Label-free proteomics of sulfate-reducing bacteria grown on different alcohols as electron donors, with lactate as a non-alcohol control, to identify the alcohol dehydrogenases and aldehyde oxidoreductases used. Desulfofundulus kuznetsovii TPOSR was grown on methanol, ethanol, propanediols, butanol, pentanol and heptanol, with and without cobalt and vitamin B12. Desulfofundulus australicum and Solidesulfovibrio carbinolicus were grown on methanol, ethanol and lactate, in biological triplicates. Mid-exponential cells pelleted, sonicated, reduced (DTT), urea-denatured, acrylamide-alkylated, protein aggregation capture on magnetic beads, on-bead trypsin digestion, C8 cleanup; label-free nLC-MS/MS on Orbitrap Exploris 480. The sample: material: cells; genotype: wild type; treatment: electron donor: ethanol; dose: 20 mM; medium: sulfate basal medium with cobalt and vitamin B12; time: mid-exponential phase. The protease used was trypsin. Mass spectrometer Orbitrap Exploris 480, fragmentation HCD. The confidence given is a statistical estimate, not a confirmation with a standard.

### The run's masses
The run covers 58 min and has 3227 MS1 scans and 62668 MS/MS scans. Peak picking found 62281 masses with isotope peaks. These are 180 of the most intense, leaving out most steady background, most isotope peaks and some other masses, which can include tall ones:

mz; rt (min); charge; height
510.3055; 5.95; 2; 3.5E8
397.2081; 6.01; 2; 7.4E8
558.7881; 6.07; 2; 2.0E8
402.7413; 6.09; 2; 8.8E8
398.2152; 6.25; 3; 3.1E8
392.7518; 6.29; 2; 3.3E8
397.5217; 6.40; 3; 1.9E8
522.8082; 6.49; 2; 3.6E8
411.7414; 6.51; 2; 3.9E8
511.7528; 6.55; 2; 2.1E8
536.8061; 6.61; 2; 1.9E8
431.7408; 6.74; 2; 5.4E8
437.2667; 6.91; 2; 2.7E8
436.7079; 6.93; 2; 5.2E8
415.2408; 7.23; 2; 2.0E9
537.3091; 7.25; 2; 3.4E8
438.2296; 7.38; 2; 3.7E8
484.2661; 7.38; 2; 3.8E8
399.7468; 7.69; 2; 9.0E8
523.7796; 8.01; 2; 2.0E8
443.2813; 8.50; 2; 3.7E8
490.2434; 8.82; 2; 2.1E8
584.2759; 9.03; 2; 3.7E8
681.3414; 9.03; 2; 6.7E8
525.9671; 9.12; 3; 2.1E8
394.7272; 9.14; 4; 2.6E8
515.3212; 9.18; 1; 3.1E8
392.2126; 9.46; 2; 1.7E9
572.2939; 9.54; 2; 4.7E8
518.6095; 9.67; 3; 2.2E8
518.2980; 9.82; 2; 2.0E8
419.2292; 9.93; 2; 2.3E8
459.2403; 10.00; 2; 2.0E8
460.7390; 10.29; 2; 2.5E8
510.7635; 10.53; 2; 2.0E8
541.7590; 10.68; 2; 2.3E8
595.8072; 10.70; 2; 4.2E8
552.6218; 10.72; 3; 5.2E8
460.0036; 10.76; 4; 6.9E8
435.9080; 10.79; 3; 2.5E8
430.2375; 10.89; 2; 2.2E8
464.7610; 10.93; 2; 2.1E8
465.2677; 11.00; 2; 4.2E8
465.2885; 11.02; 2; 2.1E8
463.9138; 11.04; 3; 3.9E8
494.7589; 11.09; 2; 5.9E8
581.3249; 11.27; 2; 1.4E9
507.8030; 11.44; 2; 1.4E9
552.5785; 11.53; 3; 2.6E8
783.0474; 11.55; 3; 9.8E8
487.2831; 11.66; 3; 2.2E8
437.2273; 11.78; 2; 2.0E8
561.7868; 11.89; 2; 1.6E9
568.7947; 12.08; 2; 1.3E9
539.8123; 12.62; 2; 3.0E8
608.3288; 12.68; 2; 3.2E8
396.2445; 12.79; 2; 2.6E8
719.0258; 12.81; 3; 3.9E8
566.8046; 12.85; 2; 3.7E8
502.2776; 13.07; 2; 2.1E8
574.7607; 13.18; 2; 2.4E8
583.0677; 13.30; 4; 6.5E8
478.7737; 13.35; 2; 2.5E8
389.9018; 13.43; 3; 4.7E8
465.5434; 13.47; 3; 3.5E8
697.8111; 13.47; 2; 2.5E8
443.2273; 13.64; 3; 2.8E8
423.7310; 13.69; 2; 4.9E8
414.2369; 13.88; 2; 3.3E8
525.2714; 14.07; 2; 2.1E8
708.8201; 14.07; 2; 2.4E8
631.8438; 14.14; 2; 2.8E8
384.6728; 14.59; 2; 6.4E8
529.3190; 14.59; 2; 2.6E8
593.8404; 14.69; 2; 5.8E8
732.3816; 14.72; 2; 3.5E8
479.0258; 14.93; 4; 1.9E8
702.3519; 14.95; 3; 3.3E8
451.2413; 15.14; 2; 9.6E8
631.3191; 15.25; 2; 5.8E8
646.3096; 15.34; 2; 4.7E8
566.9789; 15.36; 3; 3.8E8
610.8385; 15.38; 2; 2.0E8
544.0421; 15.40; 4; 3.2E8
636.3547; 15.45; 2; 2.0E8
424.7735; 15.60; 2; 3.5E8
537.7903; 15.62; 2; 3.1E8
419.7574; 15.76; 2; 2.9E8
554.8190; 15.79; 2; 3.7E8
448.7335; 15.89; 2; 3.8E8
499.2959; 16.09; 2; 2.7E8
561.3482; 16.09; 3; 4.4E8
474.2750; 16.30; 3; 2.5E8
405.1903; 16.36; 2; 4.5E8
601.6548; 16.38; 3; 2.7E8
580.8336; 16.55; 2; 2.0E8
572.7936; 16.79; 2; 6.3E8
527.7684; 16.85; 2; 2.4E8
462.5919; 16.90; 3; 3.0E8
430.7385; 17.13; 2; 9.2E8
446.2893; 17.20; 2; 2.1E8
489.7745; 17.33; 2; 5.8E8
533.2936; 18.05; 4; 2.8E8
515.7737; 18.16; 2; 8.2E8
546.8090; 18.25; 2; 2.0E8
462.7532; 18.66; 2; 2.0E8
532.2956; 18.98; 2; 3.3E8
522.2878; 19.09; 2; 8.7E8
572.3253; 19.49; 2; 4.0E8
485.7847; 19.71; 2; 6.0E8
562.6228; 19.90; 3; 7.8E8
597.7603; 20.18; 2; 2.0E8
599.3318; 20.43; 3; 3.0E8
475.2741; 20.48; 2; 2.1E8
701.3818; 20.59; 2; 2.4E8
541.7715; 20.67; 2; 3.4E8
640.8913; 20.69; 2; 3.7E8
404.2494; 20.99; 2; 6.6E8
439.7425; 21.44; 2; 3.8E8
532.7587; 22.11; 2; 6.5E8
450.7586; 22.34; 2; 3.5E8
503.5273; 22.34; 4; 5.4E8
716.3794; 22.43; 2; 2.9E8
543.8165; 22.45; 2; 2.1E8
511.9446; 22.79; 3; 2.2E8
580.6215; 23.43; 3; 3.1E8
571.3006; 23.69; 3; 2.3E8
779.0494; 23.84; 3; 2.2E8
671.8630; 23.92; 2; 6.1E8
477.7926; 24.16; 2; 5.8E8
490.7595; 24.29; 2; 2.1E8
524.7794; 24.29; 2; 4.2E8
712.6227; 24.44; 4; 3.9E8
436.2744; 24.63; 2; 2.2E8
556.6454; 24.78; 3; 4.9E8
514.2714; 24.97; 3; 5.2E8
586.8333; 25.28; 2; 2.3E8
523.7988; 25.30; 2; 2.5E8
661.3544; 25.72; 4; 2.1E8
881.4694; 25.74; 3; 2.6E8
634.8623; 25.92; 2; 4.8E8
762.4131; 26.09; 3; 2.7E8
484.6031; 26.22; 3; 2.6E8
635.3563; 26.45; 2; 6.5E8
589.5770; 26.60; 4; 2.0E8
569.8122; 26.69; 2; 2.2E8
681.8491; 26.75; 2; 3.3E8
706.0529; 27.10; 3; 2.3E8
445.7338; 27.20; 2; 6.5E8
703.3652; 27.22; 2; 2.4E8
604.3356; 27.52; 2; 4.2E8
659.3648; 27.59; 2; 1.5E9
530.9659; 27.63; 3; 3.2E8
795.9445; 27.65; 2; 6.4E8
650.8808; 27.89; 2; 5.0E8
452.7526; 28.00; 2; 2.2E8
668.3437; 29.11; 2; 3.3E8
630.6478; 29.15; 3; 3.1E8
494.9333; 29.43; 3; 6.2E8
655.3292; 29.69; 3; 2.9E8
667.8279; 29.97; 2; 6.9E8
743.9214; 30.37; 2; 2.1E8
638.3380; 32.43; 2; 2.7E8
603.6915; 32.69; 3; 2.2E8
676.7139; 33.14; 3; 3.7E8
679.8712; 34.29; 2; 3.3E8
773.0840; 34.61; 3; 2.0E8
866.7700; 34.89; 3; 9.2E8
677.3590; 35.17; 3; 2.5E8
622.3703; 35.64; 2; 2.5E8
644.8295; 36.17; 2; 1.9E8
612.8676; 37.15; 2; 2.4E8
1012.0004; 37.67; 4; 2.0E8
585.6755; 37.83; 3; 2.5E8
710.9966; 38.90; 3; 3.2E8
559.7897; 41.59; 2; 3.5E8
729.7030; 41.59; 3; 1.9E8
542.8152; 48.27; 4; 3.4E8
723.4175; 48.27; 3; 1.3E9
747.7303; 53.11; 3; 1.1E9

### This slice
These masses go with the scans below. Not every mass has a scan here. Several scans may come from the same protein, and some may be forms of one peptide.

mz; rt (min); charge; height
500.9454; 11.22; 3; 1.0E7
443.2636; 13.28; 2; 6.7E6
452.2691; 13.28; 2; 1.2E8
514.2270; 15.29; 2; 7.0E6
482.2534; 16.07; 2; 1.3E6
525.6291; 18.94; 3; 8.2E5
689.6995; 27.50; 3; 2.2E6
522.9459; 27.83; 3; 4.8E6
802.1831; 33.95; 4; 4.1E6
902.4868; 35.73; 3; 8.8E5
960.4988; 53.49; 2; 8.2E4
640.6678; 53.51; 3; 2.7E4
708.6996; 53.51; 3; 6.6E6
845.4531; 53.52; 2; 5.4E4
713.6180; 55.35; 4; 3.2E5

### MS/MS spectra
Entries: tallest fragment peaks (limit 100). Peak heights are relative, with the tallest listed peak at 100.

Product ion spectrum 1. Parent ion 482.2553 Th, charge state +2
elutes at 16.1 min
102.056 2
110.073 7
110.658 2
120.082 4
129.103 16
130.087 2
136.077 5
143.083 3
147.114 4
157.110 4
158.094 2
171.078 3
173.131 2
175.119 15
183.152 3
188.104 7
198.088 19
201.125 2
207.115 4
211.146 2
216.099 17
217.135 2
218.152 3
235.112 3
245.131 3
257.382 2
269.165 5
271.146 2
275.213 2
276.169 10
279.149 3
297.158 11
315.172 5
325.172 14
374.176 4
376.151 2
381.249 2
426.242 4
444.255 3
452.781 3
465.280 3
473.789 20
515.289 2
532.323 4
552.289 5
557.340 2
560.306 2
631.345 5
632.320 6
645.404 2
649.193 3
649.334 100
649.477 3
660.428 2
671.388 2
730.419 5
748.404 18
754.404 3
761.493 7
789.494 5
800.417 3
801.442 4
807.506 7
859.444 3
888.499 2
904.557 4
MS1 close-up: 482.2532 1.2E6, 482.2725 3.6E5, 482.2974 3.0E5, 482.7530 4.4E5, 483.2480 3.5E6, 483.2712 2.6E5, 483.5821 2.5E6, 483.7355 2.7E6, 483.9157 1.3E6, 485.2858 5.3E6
Rank 1: NTVPFETR [moderate, 80%]
From: Serine hydroxymethyltransferase (glyA, A0A4P6HII6, Solidesulfovibrio carbinolicus), if the peptide is right
Fragment ions:
102.06  Imm-E
120.08  Imm-F
157.11  y1-H2O
158.09  y1-NH3
173.13  internal TV-CO
175.12  y1
188.10  a2
198.09  b2-H2O
201.13  internal TV
216.10  b2
217.14  internal PF-CO
245.13  internal PF
276.17  y2
297.16  b3-H2O
315.17  b3
325.17  y5²⁺
374.18  internal PFE
649.33  y5
748.40  y6

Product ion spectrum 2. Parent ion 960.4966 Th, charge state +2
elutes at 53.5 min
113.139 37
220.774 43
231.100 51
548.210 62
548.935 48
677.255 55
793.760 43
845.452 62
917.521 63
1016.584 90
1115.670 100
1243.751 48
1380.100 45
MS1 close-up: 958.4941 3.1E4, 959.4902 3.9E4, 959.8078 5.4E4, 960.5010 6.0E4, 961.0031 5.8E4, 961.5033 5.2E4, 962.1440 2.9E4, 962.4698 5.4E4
Rank 1: TEADMEKVVTWIDAAIK [high, 90%]
From: Serine hydroxymethyltransferase (glyA, A0A4P6HII6, Solidesulfovibrio carbinolicus)
Fragment ions:
231.10  b2
548.21  b5
677.26  b6
845.45  y15²⁺
917.52  y8
1016.58  y9
1115.67  y10
1243.75  y11

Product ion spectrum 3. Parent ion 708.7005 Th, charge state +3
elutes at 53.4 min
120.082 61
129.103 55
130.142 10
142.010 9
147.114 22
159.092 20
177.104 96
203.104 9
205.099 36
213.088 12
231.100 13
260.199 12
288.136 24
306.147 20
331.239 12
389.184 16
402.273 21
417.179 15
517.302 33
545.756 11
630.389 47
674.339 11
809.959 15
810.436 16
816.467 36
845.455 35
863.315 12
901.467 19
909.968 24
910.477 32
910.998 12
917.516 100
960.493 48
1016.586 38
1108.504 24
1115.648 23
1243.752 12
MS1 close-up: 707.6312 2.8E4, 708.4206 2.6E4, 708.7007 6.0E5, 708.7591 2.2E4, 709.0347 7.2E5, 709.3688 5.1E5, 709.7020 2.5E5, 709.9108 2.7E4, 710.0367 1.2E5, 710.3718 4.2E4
Compared with scan 2, the neutral mass is about 204.10 Da heavier. The two peak together, so the shorter may have broken off the longer in the ion source. Recurring here: scan 2's y8, y9, y10, y11 and y15²⁺.
Rank 1: GFTEADMEKVVTWIDAAIK [very high, 99%]
From: Serine hydroxymethyltransferase (glyA, A0A4P6HII6, Solidesulfovibrio carbinolicus)
Fragment ions:
120.08  Imm-F
129.10  y1-H2O
147.11  y1
159.09  Imm-W
177.10  a2
203.10  internal TE-CO
205.10  b2
213.09  internal TE-H2O
231.10  internal TE
260.20  y2
288.14  b3-H2O
306.15  b3
331.24  y3
402.27  y4
417.18  b4-H2O
517.30  y5
545.76  b10-H2O²⁺
630.39  y6
816.47  y7
845.46  y15²⁺
901.47  y16-NH3²⁺
909.97  y16²⁺
910.48  y16²⁺ 13C
917.52  y8
960.49  y17²⁺
1016.59  y9
1108.50  b10
1115.65  y10
1243.75  y11

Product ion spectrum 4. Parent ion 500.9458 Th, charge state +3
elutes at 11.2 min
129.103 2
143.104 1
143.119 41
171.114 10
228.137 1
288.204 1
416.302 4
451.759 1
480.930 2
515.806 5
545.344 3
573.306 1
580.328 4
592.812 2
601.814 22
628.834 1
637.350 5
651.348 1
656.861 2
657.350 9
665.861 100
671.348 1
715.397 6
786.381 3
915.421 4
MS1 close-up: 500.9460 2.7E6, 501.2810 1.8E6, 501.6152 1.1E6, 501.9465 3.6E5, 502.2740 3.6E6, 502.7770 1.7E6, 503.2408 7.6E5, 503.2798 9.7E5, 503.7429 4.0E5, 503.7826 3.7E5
Rank 1: AVGNETRLDEIRK [very high, 99%]
From: Serine hydroxymethyltransferase (glyA, A0A4P6HII6, Solidesulfovibrio carbinolicus)
Fragment ions:
129.10  y1-H2O
143.12  a2
171.11  b2
228.14  b3
416.30  y3
515.81  y8²⁺
545.34  y4
580.33  y9²⁺
628.83  y10-NH3²⁺
637.35  y10²⁺
656.86  y11-H2O²⁺
657.35  y11-NH3²⁺
665.86  y11²⁺
715.40  y12²⁺

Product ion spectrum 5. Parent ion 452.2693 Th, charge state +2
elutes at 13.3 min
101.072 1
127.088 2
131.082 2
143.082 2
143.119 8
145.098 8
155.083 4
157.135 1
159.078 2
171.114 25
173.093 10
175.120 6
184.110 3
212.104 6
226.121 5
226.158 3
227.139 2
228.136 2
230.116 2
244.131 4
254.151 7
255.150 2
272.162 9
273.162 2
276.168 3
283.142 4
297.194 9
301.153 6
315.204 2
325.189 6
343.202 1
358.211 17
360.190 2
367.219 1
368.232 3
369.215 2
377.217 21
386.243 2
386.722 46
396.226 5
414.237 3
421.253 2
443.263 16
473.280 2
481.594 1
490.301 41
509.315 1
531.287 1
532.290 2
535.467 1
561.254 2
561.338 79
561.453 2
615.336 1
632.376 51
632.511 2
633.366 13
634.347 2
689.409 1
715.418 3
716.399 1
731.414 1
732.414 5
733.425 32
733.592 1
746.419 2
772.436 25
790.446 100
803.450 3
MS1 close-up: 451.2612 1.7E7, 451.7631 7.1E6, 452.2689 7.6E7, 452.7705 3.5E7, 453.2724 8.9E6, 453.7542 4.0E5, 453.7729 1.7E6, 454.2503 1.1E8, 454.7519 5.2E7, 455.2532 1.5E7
Rank 1: IGTAALTTR [very high, 99%]
From: Serine hydroxymethyltransferase (glyA, A0A4P6HII6, Solidesulfovibrio carbinolicus)
Fragment ions:
131.08  internal GT-CO
143.08  internal AA
143.12  a2
145.10  internal TA-CO
155.08  internal TA-H2O
159.08  internal GT
171.11  b2
173.09  internal TA
175.12  y1
212.10  internal GTA-H2O
226.12  internal TAA-H2O
230.12  internal GTA
244.13  internal TAA
254.15  b3-H2O
272.16  b3
276.17  y2
301.15  internal GTAA
315.20  a4
325.19  b4-H2O
343.20  b4
358.21  y7-H2O²⁺
360.19  y3-NH3
367.22  y7²⁺
377.22  y3
386.24  a5
386.72  y8-H2O²⁺
396.23  b5-H2O
414.24  b5
443.26  p-H2O²⁺
490.30  y4
509.32  b6-H2O
561.34  y5
632.38  y6
715.42  y7-H2O
716.40  y7-NH3
733.43  y7
772.44  y8-H2O
790.45  y8

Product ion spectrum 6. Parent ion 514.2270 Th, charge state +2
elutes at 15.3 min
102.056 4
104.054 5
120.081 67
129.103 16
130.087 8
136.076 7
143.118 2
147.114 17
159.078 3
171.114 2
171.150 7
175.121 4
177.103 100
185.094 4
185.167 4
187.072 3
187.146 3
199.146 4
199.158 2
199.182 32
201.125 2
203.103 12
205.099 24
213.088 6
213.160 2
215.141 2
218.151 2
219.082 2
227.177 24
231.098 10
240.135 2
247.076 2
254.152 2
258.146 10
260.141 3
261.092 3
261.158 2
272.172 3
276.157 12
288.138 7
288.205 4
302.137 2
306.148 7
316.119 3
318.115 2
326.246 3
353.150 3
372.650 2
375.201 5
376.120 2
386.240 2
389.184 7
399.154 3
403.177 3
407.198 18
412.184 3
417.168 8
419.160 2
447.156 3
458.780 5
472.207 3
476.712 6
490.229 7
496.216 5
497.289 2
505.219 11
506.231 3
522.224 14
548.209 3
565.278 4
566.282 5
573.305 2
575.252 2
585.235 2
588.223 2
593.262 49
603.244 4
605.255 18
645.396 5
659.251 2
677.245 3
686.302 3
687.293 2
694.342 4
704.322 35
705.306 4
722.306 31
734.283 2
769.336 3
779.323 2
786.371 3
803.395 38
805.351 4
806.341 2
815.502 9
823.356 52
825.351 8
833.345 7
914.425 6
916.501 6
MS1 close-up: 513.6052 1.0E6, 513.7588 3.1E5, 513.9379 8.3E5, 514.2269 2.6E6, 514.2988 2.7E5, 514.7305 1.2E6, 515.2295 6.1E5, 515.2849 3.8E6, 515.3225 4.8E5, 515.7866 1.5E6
Against scan 3, the neutral mass is about 1096.64 Da lighter. Recurring here: that scan's b2, b3 and y1. Moved by the same mass, divided by the ion's charge: that scan's y17²⁺ to 412.18 (y7²⁺ here).
Rank 1: GFTEADMEK [very high, 99%]
From: Serine hydroxymethyltransferase (glyA, A0A4P6HII6, Solidesulfovibrio carbinolicus)
Fragment ions:
102.06  Imm-E
104.05  Imm-M
120.08  Imm-F
129.10  y1-H2O
130.09  y1-NH3
147.11  y1
159.08  internal AD-CO
177.10  a2
187.07  internal AD
203.10  internal TE-CO
205.10  b2
213.09  internal TE-H2O
219.08  internal DM-CO
231.10  internal TE
247.08  internal DM
258.15  y2-H2O
261.09  internal ME
276.16  y2
288.14  b3-H2O
302.14  internal TEA
306.15  b3
316.12  internal EAD
318.12  internal ADM
376.12  internal DME
389.18  y3-H2O
403.18  y7-H2O²⁺
407.20  y3
412.18  y7²⁺
447.16  internal EADM
476.71  y8-H2O²⁺
505.22  p-H2O²⁺
506.23  b5
522.22  y4
575.25  y5-H2O
593.26  y5
603.24  b6-H2O
722.31  y6
734.28  b7-H2O
805.35  y7-H2O
823.36  y7

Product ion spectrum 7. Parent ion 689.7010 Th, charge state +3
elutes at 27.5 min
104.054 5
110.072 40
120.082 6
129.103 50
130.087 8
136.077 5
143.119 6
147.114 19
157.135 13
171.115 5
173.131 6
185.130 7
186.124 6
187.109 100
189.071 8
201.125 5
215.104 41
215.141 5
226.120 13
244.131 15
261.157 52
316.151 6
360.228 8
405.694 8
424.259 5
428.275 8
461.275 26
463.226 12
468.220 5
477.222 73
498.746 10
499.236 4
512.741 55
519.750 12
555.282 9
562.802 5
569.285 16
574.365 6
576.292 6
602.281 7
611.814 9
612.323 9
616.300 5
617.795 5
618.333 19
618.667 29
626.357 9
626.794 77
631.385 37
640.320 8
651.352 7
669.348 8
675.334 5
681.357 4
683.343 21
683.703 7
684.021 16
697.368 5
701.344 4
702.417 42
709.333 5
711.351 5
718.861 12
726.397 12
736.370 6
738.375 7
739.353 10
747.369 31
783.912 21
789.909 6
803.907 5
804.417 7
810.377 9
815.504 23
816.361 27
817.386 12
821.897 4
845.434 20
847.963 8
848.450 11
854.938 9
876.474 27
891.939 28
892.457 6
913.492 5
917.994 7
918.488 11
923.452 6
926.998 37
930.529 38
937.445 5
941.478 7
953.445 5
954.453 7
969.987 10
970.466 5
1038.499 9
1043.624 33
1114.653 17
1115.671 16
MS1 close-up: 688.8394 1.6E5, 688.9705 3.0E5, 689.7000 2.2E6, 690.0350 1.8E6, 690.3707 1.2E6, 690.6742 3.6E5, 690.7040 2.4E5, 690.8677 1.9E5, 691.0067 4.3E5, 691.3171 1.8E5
Rank 1: DVTGKDAEHALDLAGITVNK [very high, 99%]
From: Serine hydroxymethyltransferase (glyA, A0A4P6HII6, Solidesulfovibrio carbinolicus)
Fragment ions:
110.07  Imm-H
129.10  y1-H2O
130.09  y1-NH3
143.12  internal GI-CO
147.11  y1
157.14  internal AL-CO
171.12  internal GI
173.13  internal VT-CO
185.13  internal AL
186.12  internal GK
187.11  a2
201.13  internal VT
215.10  b2
215.14  internal IT
244.13  y2-NH3
261.16  y2
316.15  b3
360.23  y3
461.28  y4
468.22  b9-H2O²⁺
477.22  b9²⁺
512.74  b10²⁺
569.29  b11²⁺
574.37  y5
616.30  b6
617.80  b12-H2O²⁺
618.33  y18³⁺
618.67  y18³⁺ 13C
626.36  y12²⁺
626.79  b12²⁺
631.39  y6
683.34  b13²⁺
683.70  p-H2O³⁺
684.02  p-NH3³⁺
702.42  y7
718.86  b14²⁺
726.40  y14²⁺
738.38  b15-H2O²⁺
747.37  b15²⁺
783.91  y15²⁺
803.91  b16²⁺
815.50  y8
845.43  b17-H2O²⁺
847.96  y16²⁺
876.47  y17²⁺
913.49  y9-NH3
917.99  y18-H2O²⁺
918.49  y18-NH3²⁺
927.00  y18²⁺
930.53  y9
953.45  b9
1043.62  y10
1114.65  y11

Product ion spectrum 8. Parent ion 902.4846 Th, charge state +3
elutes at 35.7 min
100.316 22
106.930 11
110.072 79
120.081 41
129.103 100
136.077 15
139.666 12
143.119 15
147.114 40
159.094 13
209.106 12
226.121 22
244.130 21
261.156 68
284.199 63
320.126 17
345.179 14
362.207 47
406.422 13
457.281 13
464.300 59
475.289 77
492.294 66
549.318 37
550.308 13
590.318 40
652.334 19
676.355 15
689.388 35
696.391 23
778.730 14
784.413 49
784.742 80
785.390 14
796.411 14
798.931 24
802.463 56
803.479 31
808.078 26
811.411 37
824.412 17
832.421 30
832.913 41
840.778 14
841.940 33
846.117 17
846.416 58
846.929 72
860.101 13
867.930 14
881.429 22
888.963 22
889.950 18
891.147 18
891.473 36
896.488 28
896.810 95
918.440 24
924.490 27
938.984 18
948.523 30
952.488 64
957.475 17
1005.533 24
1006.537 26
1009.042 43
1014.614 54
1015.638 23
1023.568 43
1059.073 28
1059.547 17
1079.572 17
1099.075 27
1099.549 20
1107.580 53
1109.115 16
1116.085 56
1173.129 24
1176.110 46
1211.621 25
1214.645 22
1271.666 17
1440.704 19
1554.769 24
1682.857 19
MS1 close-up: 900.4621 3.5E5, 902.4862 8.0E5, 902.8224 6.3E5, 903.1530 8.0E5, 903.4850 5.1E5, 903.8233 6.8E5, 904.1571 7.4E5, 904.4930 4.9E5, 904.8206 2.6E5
Rank 1: GLIAHGFDLVSGGTDNHLVLVDLTNK [very high, 99%]
From: Serine hydroxymethyltransferase (glyA, A0A4P6HII6, Solidesulfovibrio carbinolicus)
Fragment ions:
110.07  Imm-H
120.08  Imm-F
129.10  y1-H2O
143.12  a2
147.11  y1
209.11  internal AH
244.13  y2-NH3
261.16  y2
284.20  b3
320.13  internal GFD
345.18  y3-NH3
362.21  y3
457.28  y4-H2O
464.30  a5
475.29  y4
492.29  b5
549.32  b6
590.32  y5
689.39  y6
696.39  b7
802.46  y7
811.41  b8
841.94  y16²⁺
846.42  b17²⁺
891.47  y17²⁺
896.49  p-H2O³⁺
896.81  p-NH3³⁺
924.49  b9
952.49  b19²⁺
1005.53  y19²⁺
1009.04  b20²⁺
1014.61  y9
1023.57  b10
1099.08  y21-NH3²⁺
1107.58  y21²⁺
1116.09  b22²⁺
1176.11  y22²⁺
1211.62  y23²⁺
1214.65  b24-NH3²⁺
1271.67  b25-NH3²⁺
1440.70  b15
1554.77  b16
1682.86  y16

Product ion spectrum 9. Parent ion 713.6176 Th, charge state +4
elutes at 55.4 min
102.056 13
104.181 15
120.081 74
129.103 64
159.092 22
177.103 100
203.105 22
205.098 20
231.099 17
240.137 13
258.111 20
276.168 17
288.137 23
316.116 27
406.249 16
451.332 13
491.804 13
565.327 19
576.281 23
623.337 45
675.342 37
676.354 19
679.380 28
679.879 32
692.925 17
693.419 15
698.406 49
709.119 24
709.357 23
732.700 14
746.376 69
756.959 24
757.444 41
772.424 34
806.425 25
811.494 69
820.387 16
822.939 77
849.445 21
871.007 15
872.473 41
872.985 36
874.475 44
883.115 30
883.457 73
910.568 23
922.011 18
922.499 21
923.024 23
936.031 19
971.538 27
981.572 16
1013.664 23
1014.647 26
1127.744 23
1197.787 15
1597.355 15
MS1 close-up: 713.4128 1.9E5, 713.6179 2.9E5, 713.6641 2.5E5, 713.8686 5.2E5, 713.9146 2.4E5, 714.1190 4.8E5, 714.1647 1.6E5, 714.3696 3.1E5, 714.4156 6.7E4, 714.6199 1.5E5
Rank 1: GFTEADMEKVVTWIDAAIKAVGNETR [very high, 99%]
From: Serine hydroxymethyltransferase (glyA, A0A4P6HII6, Solidesulfovibrio carbinolicus)
Fragment ions:
102.06  Imm-E
120.08  Imm-F
159.09  Imm-W
177.10  a2
203.11  y3²⁺
205.10  b2
231.10  internal TE
258.11  internal DAA
276.17  y2
288.14  b3-H2O
316.12  internal EAD
565.33  y11²⁺
576.28  y5
675.34  y6
679.38  y13²⁺
679.88  y13²⁺ 13C
709.12  p-H2O⁴⁺
709.36  p-NH3⁴⁺
746.38  y7
772.42  y14²⁺
806.43  y22³⁺
822.94  y15²⁺
849.45  y23³⁺
872.47  y16²⁺
874.48  y8
883.12  y24³⁺
883.46  y24³⁺ 13C
922.01  y17²⁺

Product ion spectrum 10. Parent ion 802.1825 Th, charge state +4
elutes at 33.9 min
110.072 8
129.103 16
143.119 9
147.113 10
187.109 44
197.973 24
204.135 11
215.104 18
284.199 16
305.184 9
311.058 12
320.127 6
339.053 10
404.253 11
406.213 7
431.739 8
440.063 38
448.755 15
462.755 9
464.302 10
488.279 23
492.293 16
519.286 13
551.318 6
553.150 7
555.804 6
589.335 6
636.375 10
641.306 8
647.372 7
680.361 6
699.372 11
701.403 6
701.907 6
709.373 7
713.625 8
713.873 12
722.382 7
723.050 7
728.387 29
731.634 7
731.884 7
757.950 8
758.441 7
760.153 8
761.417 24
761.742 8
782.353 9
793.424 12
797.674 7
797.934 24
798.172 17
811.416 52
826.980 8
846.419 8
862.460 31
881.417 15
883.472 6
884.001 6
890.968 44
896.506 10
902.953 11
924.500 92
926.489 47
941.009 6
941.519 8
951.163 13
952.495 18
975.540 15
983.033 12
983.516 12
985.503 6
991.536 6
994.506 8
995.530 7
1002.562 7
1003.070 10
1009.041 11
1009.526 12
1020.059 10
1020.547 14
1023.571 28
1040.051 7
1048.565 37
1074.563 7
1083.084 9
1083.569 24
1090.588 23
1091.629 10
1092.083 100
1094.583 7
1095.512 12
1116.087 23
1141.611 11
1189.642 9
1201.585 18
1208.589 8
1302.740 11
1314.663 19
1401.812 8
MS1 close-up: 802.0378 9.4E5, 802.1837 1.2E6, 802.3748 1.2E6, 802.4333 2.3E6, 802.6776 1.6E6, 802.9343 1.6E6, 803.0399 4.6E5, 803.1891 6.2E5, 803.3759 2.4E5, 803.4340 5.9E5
Against scan 8, the neutral mass is about 500.27 Da heavier. Shared peaks include that scan's b8, b9, b10, b17²⁺, b19²⁺, b20²⁺, b22²⁺ and y1. Shifted by that mass: scan 8's y2 to 761.42 (y7 here), y3 to 862.46 (y8 here), y4 to 975.54 (y9 here), y5 to 1090.59 (y10 here), y6 to 1189.64 (y11 here).
Rank 1: GLIAHGFDLVSGGTDNHLVLVDLTNKDVTGK [very high, 99%]
From: Serine hydroxymethyltransferase (glyA, A0A4P6HII6, Solidesulfovibrio carbinolicus)
Fragment ions:
110.07  Imm-H
129.10  y1-H2O
143.12  a2
147.11  y1
187.11  y2-NH3
204.14  y2
215.10  internal VD
284.20  b3
305.18  y3
320.13  internal GFD
404.25  y4
406.21  b8²⁺
431.74  y8²⁺
462.76  b9²⁺
464.30  a5
488.28  y9²⁺
492.29  b5
519.29  y5
551.32  y15³⁺
555.80  b11²⁺
589.34  y16³⁺
647.37  y6
680.36  y19³⁺
699.37  y20³⁺
701.40  y13²⁺
701.91  y13²⁺ 13C
728.39  y21³⁺
757.95  y14²⁺
761.42  y7
797.67  p-H2O⁴⁺
797.93  p-NH3⁴⁺
811.42  b8
846.42  b17²⁺
862.46  y8
896.51  a9
902.95  b18²⁺
924.50  b9
941.01  y17²⁺
951.16  y27³⁺
952.50  b19²⁺
975.54  y9
983.03  y18-NH3²⁺
991.54  y18²⁺
1009.04  b20²⁺
1020.06  y19²⁺
1020.55  b30³⁺
1023.57  b10
1040.05  y20-NH3²⁺
1048.57  y20²⁺
1083.08  y21-H2O²⁺
1083.57  y21-NH3²⁺
1090.59  y10
1092.08  y21²⁺
1116.09  b22²⁺
1141.61  y22²⁺
1189.64  y11
1302.74  y12
1401.81  y13

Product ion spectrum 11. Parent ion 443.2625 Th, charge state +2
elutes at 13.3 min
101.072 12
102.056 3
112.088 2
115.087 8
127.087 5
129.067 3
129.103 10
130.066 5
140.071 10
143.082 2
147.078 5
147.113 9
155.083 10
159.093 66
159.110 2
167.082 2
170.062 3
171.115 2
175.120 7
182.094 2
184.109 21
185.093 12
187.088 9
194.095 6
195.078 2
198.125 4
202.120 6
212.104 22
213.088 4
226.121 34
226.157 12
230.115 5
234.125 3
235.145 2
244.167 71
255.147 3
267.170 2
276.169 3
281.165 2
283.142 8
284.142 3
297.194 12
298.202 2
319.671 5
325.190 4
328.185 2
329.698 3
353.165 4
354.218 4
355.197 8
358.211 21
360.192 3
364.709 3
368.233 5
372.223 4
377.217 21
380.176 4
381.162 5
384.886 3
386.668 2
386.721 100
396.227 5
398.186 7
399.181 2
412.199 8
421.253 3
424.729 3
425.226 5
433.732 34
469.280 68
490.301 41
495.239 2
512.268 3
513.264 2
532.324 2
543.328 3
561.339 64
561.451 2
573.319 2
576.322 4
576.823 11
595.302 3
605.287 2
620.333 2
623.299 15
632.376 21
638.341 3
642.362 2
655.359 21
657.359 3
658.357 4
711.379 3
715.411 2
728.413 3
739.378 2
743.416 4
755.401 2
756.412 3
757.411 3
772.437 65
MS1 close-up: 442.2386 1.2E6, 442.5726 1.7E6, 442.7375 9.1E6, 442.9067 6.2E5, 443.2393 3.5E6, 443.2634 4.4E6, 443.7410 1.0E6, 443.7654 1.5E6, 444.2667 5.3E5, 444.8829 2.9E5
Against scan 5, this peptide measures about 18.01 Da lighter. The peaks in common include scan 5's b2, y1, y2, y3, y4, y5 and y6. Moved by the same mass, divided by the ion's charge: scan 5's b4 to 325.19, b5 to 396.23, y7 to 715.41, y7²⁺ to 358.21, y8 to 772.44.
Rank 1: IGT[Dehydrated]AALTTR [high, 90%]
From: Serine hydroxymethyltransferase (glyA, A0A4P6HII6, Solidesulfovibrio carbinolicus)
Fragment ions:
112.09  Imm-R-NH3
171.12  b2
175.12  y1
194.10  internal GT[Dehydrated]A-H2O
212.10  internal GT[Dehydrated]A
226.12  internal T[Dehydrated]AA
226.16  a3
276.17  y2
283.14  internal GT[Dehydrated]AA
297.19  a4
325.19  b4
358.21  y7²⁺
360.19  y3-NH3
368.23  a5
377.22  y3
386.72  y8²⁺
396.23  b5
490.30  y4
543.33  y5-H2O
561.34  y5
632.38  y6
715.41  y7
772.44  y8

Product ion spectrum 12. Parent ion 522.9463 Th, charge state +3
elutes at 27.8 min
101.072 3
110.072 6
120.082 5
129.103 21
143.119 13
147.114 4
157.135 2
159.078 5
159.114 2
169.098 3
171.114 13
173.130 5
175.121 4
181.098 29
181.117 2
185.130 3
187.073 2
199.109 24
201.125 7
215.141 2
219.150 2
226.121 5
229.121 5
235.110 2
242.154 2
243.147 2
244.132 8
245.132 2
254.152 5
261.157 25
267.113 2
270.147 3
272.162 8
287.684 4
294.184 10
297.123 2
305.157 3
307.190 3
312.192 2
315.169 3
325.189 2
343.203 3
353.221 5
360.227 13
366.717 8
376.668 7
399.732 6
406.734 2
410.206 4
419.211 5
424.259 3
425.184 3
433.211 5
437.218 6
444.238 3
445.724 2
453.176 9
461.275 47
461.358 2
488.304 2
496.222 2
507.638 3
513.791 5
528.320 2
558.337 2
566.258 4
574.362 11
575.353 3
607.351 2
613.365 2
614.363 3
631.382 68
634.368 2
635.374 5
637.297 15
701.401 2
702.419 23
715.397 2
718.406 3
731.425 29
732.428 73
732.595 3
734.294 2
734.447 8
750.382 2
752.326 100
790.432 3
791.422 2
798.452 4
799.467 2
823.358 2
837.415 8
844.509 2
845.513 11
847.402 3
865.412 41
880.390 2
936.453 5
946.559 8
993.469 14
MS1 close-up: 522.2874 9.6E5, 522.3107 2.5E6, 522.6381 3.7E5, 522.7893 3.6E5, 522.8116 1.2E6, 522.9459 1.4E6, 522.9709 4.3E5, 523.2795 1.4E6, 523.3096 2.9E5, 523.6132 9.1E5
Compared with scan 7, this peptide measures about 500.26 Da lighter. Shared peaks include scan 7's y1, y2, y3, y4, y5, y6 and y7. Shifted by that mass, divided by the ion's charge: scan 7's b9 to 453.18 (b4 here), b12²⁺ to 376.67 (b7²⁺ here), b13²⁺ to 433.21 (b8²⁺ here).
Rank 1: DAEHALDLAGITVNK [very high, 99%]
From: Serine hydroxymethyltransferase (glyA, A0A4P6HII6, Solidesulfovibrio carbinolicus)
Fragment ions:
110.07  Imm-H
129.10  y1-H2O
143.12  internal GI-CO
147.11  y1
157.14  internal AL-CO
159.08  a2
171.11  internal GI
173.13  internal TV-CO
185.13  internal AL
187.07  b2
201.13  internal TV
215.14  internal IT
229.12  internal LD
242.15  internal LAG
243.15  y2-H2O
244.13  y2-NH3
245.13  y2-NH3 13C
254.15  internal GIT-H2O
261.16  y2
267.11  internal EH
272.16  internal GIT
287.68  y5²⁺
307.19  y6-H2O²⁺
315.17  internal TVN
343.20  y3-NH3
360.23  y3
376.67  b7²⁺
425.18  a4
433.21  b8²⁺
437.22  internal HALD
453.18  b4
461.28  y4
574.36  y5
631.38  y6
637.30  b6
702.42  y7
752.33  b7
837.42  a8
847.40  b8-H2O
865.41  b8
936.45  b9
993.47  b10

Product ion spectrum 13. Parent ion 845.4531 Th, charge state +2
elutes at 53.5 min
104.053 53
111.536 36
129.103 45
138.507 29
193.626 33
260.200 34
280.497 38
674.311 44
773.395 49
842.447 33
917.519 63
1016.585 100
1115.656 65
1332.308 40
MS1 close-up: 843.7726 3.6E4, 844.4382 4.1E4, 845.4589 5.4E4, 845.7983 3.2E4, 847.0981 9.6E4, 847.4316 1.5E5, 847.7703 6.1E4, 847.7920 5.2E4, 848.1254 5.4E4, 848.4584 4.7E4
Against scan 2, the neutral mass is about 230.09 Da lighter. Shared peaks include that scan's y8, y9 and y10.
Rank 1: ADMEKVVTWIDAAIK [high, 90%]
From: Serine hydroxymethyltransferase (glyA, A0A4P6HII6, Solidesulfovibrio carbinolicus)
Fragment ions:
104.05  Imm-M
129.10  y1-H2O
260.20  y2
773.40  b7
917.52  y8
1016.59  y9
1115.66  y10

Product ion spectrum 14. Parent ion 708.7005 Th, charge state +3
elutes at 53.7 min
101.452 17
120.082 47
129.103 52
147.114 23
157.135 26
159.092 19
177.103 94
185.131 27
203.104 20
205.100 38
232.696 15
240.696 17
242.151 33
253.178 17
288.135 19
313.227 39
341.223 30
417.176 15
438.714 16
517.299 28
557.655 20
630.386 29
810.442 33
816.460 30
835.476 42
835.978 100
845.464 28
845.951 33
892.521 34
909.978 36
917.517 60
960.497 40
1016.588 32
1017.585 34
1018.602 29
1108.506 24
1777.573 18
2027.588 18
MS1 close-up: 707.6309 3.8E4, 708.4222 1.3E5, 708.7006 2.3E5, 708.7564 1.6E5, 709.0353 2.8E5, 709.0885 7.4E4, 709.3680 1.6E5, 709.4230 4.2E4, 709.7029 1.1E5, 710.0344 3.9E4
Same precursor as scan 3 and at about the same time. The peaks in common include scan 3's y5, y6, y7, y8, y9, y15²⁺, y16²⁺ and y17²⁺.
Rank 1: GFTEADMEKVVTWIDAAIK [very high, 99%]
From: Serine hydroxymethyltransferase (glyA, A0A4P6HII6, Solidesulfovibrio carbinolicus)
Fragment ions:
120.08  Imm-F
129.10  y1-H2O
147.11  y1
157.14  internal AI-CO
159.09  Imm-W
177.10  a2
185.13  internal AI
205.10  b2
288.14  b3-H2O
313.23  y3-H2O
417.18  b4-H2O
517.30  y5
630.39  y6
816.46  y7
845.46  y15²⁺
909.98  y16²⁺
917.52  y8
960.50  y17²⁺
1016.59  y9
1017.59  y9 13C
1108.51  b10

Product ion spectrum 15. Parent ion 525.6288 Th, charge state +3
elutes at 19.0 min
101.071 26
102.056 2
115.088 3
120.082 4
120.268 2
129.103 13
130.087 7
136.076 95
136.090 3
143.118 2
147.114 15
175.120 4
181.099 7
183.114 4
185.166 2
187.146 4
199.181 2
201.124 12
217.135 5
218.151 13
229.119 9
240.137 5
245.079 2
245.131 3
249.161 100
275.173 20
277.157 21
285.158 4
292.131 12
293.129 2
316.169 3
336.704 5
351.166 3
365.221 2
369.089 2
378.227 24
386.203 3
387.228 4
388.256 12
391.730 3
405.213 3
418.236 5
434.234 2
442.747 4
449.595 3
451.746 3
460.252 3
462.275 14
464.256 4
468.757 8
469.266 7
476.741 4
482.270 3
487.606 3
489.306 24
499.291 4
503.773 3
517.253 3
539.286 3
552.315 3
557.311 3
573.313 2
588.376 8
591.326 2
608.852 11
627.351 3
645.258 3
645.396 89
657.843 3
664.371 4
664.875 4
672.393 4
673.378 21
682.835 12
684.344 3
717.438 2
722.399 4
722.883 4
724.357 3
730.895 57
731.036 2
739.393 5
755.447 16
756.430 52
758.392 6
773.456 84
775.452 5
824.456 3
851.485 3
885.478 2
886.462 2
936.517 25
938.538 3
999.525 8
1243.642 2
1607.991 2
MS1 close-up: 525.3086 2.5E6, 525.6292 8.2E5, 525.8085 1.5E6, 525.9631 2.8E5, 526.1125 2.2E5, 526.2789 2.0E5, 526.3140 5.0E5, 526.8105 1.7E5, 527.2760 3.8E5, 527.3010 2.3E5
Rank 1: LDEIRKEVEPFAK as its M+1 isotope [very high, 99%]
From: Serine hydroxymethyltransferase (glyA, A0A4P6HII6, Solidesulfovibrio carbinolicus)
Fragment ions:
102.06  Imm-E
120.08  Imm-F
129.10  y1-H2O
130.09  y1-NH3
147.11  y1
183.11  y3²⁺
201.12  a2
218.15  y2
229.12  b2
316.17  internal PFA
365.22  y3
378.23  b6²⁺
434.23  b7-NH3²⁺
442.75  b7²⁺
462.28  y4
552.32  y9²⁺
573.31  y5-H2O
591.33  y5
608.85  y10²⁺
627.35  b5
664.37  y11-H2O²⁺
664.88  y11-NH3²⁺
673.38  y11²⁺
730.90  y12²⁺
755.45  b6

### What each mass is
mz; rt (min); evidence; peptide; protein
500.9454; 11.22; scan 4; AVGNETRLDEIRK; glyA
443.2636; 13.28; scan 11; IGT[Dehydrated]AALTTR; glyA
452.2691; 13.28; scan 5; IGTAALTTR; glyA
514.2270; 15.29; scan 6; GFTEADMEK; glyA
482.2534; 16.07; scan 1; NTVPFETR (uncertain); glyA, if the peptide is right
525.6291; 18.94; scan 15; LDEIRKEVEPFAK as its M+1 isotope; glyA
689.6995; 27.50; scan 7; DVTGKDAEHALDLAGITVNK; glyA
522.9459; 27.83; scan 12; DAEHALDLAGITVNK; glyA
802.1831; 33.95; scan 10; GLIAHGFDLVSGGTDNHLVLVDLTNKDVTGK; glyA
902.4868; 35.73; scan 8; GLIAHGFDLVSGGTDNHLVLVDLTNK; glyA
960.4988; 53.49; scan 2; TEADMEKVVTWIDAAIK; glyA
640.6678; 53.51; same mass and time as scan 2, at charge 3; TEADMEKVVTWIDAAIK; glyA
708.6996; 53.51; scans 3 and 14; GFTEADMEKVVTWIDAAIK; glyA
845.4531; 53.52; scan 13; ADMEKVVTWIDAAIK; glyA
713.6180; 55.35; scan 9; GFTEADMEKVVTWIDAAIKAVGNETR; glyA

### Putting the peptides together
- Scans 2, 3, 4, 5, 6, 7, 8, 9, 10, 11, 12, 13, 14 and 15: 12 peptides of Serine hydroxymethyltransferase (glyA, A0A4P6HII6, Solidesulfovibrio carbinolicus). These scans cover residues 295-340 and 358-405 of its 412 residues. Scan 1 may belong here too.